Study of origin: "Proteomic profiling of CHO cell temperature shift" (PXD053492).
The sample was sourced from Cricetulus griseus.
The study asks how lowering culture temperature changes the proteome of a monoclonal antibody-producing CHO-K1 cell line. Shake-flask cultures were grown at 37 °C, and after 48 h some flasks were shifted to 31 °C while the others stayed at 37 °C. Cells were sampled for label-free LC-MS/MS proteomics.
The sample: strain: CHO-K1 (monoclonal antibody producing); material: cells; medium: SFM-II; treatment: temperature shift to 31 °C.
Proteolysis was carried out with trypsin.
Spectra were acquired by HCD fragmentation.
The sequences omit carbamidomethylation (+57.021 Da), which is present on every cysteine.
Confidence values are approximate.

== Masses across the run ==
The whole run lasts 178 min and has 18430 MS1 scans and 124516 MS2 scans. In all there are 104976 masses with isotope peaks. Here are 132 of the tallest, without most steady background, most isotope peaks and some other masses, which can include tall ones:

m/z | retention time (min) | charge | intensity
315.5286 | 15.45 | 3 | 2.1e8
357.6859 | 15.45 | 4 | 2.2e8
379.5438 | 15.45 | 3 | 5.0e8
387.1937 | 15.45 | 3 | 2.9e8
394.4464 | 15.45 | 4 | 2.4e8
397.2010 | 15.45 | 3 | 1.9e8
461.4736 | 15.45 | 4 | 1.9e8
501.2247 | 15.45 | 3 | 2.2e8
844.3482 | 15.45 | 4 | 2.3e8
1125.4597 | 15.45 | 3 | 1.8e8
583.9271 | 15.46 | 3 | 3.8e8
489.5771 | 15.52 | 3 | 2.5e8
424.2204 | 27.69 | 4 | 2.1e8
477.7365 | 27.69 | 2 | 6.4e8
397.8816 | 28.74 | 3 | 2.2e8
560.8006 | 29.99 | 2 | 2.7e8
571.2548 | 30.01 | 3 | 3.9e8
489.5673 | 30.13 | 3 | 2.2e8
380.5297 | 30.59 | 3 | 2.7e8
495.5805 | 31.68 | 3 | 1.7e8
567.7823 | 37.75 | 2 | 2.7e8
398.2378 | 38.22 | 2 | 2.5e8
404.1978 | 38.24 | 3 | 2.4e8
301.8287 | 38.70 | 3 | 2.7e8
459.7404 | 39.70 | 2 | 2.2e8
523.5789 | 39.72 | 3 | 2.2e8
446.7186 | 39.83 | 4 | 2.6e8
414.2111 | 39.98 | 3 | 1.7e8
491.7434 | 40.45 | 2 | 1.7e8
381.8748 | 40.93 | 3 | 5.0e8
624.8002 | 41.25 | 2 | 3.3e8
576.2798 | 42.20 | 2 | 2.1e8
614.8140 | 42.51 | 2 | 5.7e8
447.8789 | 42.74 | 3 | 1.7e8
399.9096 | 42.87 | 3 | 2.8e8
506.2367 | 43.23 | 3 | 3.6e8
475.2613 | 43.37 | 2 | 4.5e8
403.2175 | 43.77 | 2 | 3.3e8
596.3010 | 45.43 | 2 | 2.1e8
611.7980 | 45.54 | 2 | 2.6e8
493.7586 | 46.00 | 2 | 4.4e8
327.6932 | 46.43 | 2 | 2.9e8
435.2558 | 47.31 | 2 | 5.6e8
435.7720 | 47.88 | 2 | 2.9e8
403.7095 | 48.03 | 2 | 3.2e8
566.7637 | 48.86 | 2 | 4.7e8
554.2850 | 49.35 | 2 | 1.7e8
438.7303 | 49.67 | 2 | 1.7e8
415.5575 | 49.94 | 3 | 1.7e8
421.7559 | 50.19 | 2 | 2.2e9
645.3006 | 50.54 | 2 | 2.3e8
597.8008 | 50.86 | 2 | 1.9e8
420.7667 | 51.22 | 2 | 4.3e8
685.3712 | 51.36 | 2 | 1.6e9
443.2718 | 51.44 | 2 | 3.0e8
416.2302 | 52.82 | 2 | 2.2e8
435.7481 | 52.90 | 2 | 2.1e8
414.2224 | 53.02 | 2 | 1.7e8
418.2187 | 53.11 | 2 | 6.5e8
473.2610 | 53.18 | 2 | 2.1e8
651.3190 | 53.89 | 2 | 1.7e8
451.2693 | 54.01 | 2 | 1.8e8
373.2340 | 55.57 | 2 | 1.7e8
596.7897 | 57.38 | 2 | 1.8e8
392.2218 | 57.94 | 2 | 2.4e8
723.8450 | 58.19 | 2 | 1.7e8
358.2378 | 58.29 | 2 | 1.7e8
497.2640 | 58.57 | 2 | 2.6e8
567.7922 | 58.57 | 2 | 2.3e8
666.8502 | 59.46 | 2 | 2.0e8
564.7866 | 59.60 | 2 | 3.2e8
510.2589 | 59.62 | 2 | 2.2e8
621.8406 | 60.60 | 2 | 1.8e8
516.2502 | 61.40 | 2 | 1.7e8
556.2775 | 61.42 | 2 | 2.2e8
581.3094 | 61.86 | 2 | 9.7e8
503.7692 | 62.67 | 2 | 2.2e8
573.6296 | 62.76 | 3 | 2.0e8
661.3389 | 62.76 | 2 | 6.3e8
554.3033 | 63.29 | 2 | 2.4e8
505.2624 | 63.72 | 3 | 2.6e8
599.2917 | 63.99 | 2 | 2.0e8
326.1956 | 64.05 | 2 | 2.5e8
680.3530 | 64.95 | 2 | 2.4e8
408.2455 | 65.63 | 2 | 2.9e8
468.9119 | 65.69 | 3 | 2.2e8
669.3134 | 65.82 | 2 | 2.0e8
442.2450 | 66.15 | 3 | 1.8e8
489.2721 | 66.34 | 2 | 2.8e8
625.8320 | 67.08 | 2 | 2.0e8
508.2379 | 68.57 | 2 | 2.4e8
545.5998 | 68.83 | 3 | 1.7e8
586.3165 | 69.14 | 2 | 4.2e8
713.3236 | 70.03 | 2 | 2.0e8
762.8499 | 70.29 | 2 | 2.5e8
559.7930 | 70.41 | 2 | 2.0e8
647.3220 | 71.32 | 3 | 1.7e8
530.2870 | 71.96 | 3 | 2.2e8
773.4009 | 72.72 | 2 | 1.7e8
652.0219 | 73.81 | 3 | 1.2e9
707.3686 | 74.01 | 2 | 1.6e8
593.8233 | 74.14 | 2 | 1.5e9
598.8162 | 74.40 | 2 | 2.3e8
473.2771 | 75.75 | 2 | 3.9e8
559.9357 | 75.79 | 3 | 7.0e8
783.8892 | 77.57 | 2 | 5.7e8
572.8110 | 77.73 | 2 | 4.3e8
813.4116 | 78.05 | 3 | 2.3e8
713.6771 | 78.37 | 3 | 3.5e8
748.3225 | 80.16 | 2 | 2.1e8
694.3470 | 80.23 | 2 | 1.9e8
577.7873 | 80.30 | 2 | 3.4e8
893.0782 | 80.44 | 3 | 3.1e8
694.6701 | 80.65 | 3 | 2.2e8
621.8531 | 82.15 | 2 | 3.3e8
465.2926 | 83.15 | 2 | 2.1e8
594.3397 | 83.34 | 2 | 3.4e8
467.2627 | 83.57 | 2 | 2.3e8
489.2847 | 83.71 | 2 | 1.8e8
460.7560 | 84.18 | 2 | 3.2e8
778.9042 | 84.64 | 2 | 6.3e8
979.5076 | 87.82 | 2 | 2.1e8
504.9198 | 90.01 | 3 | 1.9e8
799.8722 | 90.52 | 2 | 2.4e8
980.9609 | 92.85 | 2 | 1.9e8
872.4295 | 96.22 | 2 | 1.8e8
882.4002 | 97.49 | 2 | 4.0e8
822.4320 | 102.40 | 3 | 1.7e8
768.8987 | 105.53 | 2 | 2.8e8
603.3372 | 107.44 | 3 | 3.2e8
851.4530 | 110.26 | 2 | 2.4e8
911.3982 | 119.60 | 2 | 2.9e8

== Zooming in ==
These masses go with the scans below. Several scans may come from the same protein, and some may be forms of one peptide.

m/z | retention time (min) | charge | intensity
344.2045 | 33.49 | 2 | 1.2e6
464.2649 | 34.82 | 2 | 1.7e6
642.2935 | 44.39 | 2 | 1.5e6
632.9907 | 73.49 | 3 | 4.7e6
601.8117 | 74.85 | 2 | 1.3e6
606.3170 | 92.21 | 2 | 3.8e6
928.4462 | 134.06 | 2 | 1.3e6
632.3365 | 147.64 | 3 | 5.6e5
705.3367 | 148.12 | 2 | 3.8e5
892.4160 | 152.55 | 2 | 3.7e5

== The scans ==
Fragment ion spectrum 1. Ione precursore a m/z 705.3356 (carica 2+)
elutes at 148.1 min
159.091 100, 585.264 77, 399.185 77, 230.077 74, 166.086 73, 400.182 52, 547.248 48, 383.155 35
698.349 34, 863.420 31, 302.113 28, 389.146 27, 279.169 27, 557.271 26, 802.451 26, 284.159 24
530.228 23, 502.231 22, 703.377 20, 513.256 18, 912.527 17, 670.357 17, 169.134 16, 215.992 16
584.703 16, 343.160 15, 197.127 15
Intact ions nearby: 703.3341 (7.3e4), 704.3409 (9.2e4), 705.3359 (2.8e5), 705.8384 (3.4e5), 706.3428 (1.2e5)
Annotation: 159.091 immonium W; 585.264 PVSDW internal; 399.185 PVSD internal; 230.077 b2; 166.086 y1; 400.182 b4; 547.248 b5; 383.155 b4-NH3; 698.349 PVSDWL internal; 863.420 y7; 302.113 DW internal; 389.146 SDW internal; 279.169 y2; 284.159 PVS internal; 530.228 b5-NH3; 502.231 SDWL internal; 169.134 PV-CO internal; 343.160 b3; 197.127 PV internal
Interpretation: DNLGFPVSDWLF
Match probability: 0.99
From: CAAX prenyl protease (Zmpste24, G3HCM4)

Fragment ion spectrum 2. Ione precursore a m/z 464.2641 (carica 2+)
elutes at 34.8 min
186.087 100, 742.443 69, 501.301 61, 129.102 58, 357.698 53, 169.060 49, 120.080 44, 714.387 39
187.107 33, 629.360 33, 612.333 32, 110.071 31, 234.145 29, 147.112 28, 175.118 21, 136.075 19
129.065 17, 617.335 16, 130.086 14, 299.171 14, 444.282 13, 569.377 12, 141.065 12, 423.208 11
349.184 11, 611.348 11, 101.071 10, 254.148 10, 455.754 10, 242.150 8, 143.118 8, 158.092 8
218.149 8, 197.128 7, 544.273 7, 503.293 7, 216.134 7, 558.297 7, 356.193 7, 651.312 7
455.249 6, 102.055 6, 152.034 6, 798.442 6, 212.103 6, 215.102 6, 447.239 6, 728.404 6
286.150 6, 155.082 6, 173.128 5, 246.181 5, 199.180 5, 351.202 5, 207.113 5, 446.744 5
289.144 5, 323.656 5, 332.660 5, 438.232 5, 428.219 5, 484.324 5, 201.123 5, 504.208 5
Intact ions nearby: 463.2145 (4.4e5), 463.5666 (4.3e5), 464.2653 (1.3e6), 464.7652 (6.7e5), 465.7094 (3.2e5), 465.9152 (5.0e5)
Annotation: 186.087 b2; 742.443 y7; 501.301 y5; 129.102 y1-H2O; 169.060 b2-NH3; 629.360 y6; 612.333 y6-NH3; 234.145 y2; 147.112 y1; 130.086 y1-NH3; 299.171 b3; 444.282 y4; 611.348 y6-H2O; 101.071 immonium Q; 455.754 p-NH3(2+); 242.150 y5-H2O(2+); 158.092 a2; 216.134 y2-H2O; 155.082 GP internal; 173.128 IS-CO internal; 201.123 IS internal
Interpretation: GQLQGPISK
Match probability: 0.99
From: Acylphosphatase (A0A8C2QMP2)

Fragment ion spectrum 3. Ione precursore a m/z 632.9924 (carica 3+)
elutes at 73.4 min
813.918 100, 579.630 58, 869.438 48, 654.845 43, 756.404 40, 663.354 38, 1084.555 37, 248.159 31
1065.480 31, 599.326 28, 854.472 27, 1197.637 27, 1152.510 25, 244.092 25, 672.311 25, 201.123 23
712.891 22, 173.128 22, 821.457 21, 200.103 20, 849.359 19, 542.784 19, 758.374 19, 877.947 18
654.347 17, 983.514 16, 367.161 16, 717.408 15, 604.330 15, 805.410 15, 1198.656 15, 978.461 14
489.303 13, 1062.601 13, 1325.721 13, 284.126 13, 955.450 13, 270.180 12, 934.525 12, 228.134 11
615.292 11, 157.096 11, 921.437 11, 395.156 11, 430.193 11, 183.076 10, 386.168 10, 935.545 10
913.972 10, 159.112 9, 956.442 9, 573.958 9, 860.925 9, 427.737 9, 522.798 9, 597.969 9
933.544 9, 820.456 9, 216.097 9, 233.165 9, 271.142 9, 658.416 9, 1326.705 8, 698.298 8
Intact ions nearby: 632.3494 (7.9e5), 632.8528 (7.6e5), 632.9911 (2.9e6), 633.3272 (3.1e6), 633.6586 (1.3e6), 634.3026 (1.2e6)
Annotation: 813.918 y14(2+); 869.438 y15-NH3(2+); 654.845 y11-NH3(2+); 756.404 y13(2+); 663.354 y11(2+); 1084.555 y9; 248.159 y2; 599.326 y10(2+); 854.472 y7; 1197.637 y10; 244.092 QD internal; 712.891 y12(2+); 200.103 AQ internal; 542.784 y9(2+); 877.947 y15(2+); 654.347 y11-H2O(2+); 983.514 y8; 717.408 y6; 604.330 y5; 805.410 y14-NH3(2+); 489.303 y4; 1325.721 y11; 228.134 VQ internal; 430.193 QDSV internal; 386.168 b4; 427.737 y7(2+); 216.097 QD-CO internal; 271.142 b3
Interpretation: AAQDSVQLTEHLDQLTK
Match probability: 0.99
From: Niban apoptosis regulator 1 (Niban1, G3H9S0)

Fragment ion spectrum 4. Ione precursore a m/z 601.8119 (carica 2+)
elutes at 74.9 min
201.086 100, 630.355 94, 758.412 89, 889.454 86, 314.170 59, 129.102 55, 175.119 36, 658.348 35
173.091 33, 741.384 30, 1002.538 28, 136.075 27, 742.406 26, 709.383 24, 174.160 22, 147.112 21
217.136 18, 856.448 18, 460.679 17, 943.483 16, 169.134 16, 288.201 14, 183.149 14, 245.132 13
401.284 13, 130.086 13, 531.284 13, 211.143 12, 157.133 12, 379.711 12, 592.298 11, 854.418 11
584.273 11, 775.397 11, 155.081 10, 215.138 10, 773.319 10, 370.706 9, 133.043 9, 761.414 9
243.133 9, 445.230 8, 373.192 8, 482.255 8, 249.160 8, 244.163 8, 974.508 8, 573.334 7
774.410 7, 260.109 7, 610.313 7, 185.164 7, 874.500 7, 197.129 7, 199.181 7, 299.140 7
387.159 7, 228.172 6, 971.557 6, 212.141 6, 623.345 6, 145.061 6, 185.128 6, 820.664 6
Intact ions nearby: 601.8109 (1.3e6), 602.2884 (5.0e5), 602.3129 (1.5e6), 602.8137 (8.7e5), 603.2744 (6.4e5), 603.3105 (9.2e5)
Annotation: 201.086 b2; 630.355 y6; 758.412 y7; 889.454 y8; 314.170 b3; 175.119 y1; 173.091 a2; 741.384 y7-NH3; 1002.538 y9; 217.136 LM-CO internal; 288.201 y2; 245.132 LM internal; 401.284 y3; 379.711 y7(2+); 215.138 EL-CO internal; 370.706 y7-H2O(2+); 243.133 EL internal; 445.230 y8(2+); 373.192 LMQ internal; 573.334 y5
Interpretation: AELMQGGDLLR
Match probability: 0.99
From: BCL2/adenovirus E1B interacting protein 1 (Bnip1, G3H9Q4)

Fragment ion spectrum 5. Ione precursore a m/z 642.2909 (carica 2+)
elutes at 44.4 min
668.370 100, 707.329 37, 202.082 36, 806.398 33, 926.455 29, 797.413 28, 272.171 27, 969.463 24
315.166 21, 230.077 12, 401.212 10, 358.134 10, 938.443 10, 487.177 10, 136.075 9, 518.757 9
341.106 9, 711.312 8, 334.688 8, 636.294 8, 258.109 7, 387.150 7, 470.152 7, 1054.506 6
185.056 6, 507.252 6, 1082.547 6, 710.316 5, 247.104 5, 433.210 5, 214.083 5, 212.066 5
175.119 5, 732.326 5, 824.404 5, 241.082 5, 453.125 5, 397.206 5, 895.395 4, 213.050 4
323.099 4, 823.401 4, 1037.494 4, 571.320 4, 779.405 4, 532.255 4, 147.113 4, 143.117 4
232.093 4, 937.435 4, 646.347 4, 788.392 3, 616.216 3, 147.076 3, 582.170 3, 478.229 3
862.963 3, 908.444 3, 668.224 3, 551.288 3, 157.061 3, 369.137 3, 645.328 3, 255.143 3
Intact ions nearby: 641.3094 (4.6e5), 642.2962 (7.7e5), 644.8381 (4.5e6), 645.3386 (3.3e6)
Annotation: 668.370 y6; 202.082 a2; 926.455 y8; 797.413 y7; 272.171 y2; 230.077 b2; 401.212 y3; 358.134 b3; 487.177 b4; 518.757 y9-H2O(2+); 341.106 b3-NH3; 334.688 y6(2+); 258.109 QE internal; 387.150 QEE internal; 470.152 b4-NH3; 1054.506 y9; 212.066 b2-H2O; 175.119 y1; 397.206 EPGL internal; 213.050 b2-NH3; 1037.494 y9-NH3; 571.320 y5; 779.405 y7-H2O; 616.216 b5; 908.444 y8-H2O; 369.137 QEE-H2O internal; 255.143 y2-NH3
Interpretation: DNQEEPGLEPR
Match probability: 0.99
From: CAAX prenyl protease (Zmpste24, G3HCM4)
Probably co-isolated: SNLYVAESTSGR/2 at m/z 642.31, with 315.166 b3; 478.229 b4; 507.252 y5; 636.294 y6; 707.329 y7; 806.398 y8; 969.463 y9; 1082.547 y10

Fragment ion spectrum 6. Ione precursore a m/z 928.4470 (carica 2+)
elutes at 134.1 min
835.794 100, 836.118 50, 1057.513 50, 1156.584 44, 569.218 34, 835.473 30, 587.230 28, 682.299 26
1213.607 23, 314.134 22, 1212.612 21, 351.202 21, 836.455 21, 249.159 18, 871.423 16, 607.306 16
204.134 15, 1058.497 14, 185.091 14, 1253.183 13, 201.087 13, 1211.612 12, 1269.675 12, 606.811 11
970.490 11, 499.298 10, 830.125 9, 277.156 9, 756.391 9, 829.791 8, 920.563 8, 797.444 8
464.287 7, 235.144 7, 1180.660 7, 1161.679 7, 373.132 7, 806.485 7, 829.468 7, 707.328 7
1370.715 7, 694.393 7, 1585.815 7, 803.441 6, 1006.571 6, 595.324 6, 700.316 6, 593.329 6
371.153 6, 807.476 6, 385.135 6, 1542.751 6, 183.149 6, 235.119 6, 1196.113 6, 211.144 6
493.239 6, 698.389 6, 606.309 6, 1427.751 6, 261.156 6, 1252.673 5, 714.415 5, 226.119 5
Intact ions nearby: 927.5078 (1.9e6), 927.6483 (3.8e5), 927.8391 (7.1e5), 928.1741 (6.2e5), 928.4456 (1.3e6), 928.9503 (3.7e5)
Annotation: 1057.513 y9; 1156.584 y10; 569.218 b6-H2O; 587.230 b6; 682.299 b7-H2O; 314.134 b3; 351.202 y3; 871.423 y7; 204.134 y2; 185.091 b2; 1269.675 y11; 970.490 y8; 756.391 y6; 464.287 y4; 373.132 AEGD internal; 1370.715 y12; 700.316 b7; 593.329 y5; 371.153 b4; 1542.751 y14
Interpretation: (ac)-AAEGDTLVSVDYEIFGK
Match probability: 0.99
From: Acylphosphatase (A0A8C2QMP2)

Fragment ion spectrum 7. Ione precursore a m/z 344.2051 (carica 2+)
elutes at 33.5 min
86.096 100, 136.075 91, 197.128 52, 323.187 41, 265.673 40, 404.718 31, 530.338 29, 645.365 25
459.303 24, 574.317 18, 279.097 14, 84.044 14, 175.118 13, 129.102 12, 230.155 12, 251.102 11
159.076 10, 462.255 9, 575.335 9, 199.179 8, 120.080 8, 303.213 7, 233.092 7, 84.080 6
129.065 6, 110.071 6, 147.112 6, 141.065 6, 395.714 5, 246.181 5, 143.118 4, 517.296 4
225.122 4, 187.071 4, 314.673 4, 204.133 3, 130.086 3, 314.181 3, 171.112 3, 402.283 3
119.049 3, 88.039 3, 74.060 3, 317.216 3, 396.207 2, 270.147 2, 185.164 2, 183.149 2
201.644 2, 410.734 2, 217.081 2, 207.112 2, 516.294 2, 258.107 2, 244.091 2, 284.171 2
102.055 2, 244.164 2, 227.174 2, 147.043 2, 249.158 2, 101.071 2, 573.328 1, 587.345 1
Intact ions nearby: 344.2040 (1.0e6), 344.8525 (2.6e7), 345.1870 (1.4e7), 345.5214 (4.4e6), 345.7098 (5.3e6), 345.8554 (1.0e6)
Annotation: 86.096 immonium L/I; 574.317 y6; 84.044 immonium E-H2O; 129.102 y1-H2O; 84.080 immonium K-NH3; 147.112 y1; 143.118 a2; 517.296 y5; 204.133 y2; 130.086 y1-NH3; 171.112 b2; 317.216 y3; 258.107 GAE internal; 102.055 immonium E
Interpretation: LGAELGK
Match probability: 0.99
From: Phosphoribosyl pyrophosphate synthetase-associated protein 1 (Prpsap1, A0A8C2QCU3)

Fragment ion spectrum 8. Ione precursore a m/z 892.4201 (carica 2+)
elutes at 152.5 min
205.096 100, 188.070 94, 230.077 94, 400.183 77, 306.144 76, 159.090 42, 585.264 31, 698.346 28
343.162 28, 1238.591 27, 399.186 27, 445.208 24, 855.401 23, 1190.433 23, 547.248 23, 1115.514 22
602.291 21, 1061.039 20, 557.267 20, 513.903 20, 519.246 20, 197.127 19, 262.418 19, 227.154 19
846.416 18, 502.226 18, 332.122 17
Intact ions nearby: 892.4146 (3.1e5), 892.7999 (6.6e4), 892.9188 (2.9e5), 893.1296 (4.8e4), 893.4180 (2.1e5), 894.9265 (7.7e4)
Relative to scan 1, this peptide measures about 374.17 Da heavier. Recurring here: scan 1's b2, b3, b4 and b5.
Annotation: 205.096 y1; 230.077 b2; 400.183 b4; 306.144 y2; 159.090 immonium W; 585.264 PVSDW internal; 698.346 PVSDWL internal; 343.162 b3; 399.186 PVSD internal; 547.248 b5; 197.127 PV internal; 502.226 SDWL internal
Interpretation: DNLGFPVSDWLFSTW
Match probability: 0.90
From: CAAX prenyl protease (Zmpste24, G3HCM4)

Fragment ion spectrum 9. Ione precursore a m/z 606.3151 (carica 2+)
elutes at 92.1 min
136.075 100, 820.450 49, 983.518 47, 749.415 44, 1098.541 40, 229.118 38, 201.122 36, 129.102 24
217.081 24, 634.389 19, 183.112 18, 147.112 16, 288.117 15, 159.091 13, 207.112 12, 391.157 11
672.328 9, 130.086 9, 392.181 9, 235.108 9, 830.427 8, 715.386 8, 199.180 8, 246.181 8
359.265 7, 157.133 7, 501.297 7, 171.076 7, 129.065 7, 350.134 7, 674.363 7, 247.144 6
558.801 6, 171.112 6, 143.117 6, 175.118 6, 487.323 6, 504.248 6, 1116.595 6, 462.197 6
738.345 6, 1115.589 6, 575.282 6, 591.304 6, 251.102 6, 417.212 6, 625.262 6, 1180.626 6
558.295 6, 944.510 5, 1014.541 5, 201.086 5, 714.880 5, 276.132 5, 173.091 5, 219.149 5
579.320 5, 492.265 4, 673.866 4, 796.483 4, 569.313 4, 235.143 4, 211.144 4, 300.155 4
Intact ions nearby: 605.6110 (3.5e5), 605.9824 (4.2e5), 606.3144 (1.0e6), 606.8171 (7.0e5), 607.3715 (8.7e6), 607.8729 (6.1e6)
Annotation: 136.075 immonium Y; 820.450 y7; 983.518 y8; 749.415 y6; 1098.541 y9; 229.118 b2; 201.122 a2; 129.102 y1-H2O; 634.389 y5; 147.112 y1; 207.112 YA-CO internal; 130.086 y1-NH3; 392.181 b3; 235.108 YA internal; 246.181 y2; 359.265 y3; 350.134 DYA internal; 487.323 y4; 504.248 DFQI internal; 462.197 ADFQ internal; 276.132 FQ internal; 492.265 y8(2+)
Interpretation: LDYADFQIVK
Match probability: 0.99
From: Acylphosphatase (A0A8C2QMP2)
Probably co-isolated: TDAVEALTALNHYQIR/3 at m/z 605.65, with 175.118 y1; 217.081 b2; 288.117 b3; 579.320 y4; 830.427 y6; 1014.541 y8; 1115.589 y9

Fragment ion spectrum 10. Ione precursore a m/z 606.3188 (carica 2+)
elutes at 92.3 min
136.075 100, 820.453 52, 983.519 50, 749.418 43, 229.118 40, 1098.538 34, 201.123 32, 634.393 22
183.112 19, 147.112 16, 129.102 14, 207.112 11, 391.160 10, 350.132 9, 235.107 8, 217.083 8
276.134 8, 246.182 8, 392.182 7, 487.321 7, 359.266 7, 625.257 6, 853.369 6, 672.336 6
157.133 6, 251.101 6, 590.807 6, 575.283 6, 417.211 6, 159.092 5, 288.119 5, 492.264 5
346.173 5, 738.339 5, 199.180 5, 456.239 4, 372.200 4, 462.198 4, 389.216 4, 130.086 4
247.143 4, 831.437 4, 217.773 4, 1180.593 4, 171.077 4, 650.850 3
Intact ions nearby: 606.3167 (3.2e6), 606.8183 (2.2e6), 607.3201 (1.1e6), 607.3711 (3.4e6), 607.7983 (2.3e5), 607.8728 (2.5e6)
The same precursor as scan 9 and at about the same time. The peaks in common include scan 9's y3, y4, y5, y6, y7, y8, y8(2+) and y9.
Annotation: 136.075 immonium Y; 820.453 y7; 983.519 y8; 749.418 y6; 229.118 b2; 1098.538 y9; 201.123 a2; 634.393 y5; 147.112 y1; 129.102 y1-H2O; 207.112 YA-CO internal; 391.160 DFQ internal; 350.132 DYA internal; 235.107 YA internal; 276.134 FQ internal; 246.182 y2; 392.182 b3; 487.321 y4; 359.266 y3; 853.369 b7; 492.264 y8(2+); 462.198 ADFQ internal; 389.216 FQI internal; 130.086 y1-NH3
Interpretation: LDYADFQIVK
Match probability: 0.99
From: Acylphosphatase (A0A8C2QMP2)

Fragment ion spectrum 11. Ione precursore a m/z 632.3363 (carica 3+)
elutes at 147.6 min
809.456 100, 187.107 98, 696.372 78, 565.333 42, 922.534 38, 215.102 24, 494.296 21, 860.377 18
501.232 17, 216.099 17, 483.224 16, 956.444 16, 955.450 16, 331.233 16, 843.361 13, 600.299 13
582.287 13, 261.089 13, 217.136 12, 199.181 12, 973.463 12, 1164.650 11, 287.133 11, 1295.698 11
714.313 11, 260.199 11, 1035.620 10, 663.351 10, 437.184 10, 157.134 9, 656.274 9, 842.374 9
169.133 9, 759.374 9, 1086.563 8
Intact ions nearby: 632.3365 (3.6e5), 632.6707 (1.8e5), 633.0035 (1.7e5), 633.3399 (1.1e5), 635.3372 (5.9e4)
Annotation: 809.456 y7; 187.107 a2; 696.372 y6; 565.333 y5; 922.534 y8; 215.102 b2; 494.296 y4; 860.377 b8; 501.232 b5; 216.099 NT internal; 483.224 b5-H2O; 956.444 b9-NH3; 955.450 b9-H2O; 331.233 y3; 843.361 b8-NH3; 600.299 b6; 582.287 b6-H2O; 261.089 ME internal; 973.463 b9; 1164.650 y10; 287.133 NTA internal; 1295.698 y11; 714.313 b7-NH3; 260.199 y2; 1035.620 y9; 437.184 MAYA internal; 842.374 b8-H2O; 1086.563 b10
Interpretation: DVNTAVMELLIMAYALK
Match probability: 0.99
From: Phosphoribosyl pyrophosphate synthetase-associated protein 1 (Prpsap1, A0A8C2QCU3)

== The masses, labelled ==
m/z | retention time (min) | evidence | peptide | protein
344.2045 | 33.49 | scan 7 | LGAELGK | Prpsap1
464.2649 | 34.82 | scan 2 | GQLQGPISK | Acylphosphatase (A0A8C2QMP2)
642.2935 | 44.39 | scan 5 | DNQEEPGLEPR | Zmpste24
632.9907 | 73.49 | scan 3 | AAQDSVQLTEHLDQLTK | Niban1
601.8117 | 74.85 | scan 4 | AELMQGGDLLR | Bnip1
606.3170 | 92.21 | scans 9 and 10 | LDYADFQIVK | Acylphosphatase (A0A8C2QMP2)
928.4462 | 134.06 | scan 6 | (ac)-AAEGDTLVSVDYEIFGK | Acylphosphatase (A0A8C2QMP2)
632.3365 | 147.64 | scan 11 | DVNTAVMELLIMAYALK | Prpsap1
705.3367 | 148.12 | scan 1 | DNLGFPVSDWLF | Zmpste24
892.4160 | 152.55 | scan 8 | DNLGFPVSDWLFSTW | Zmpste24

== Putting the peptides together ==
- Scans 1, 5 and 8: 3 peptides of CAAX prenyl protease (Zmpste24, G3HCM4). These scans cover residues 293-303 and 441-455 of its 475 residues.
- Scans 2, 6, 9 and 10: 3 peptides of Acylphosphatase (A0A8C2QMP2). These scans cover residues 50-66, 99-107 and 139-148 of its 148 residues.
- Scans 7 and 11: 2 peptides of Phosphoribosyl pyrophosphate synthetase-associated protein 1 (Prpsap1, A0A8C2QCU3). These scans cover residues 59-65 and 98-114 of its 385 residues.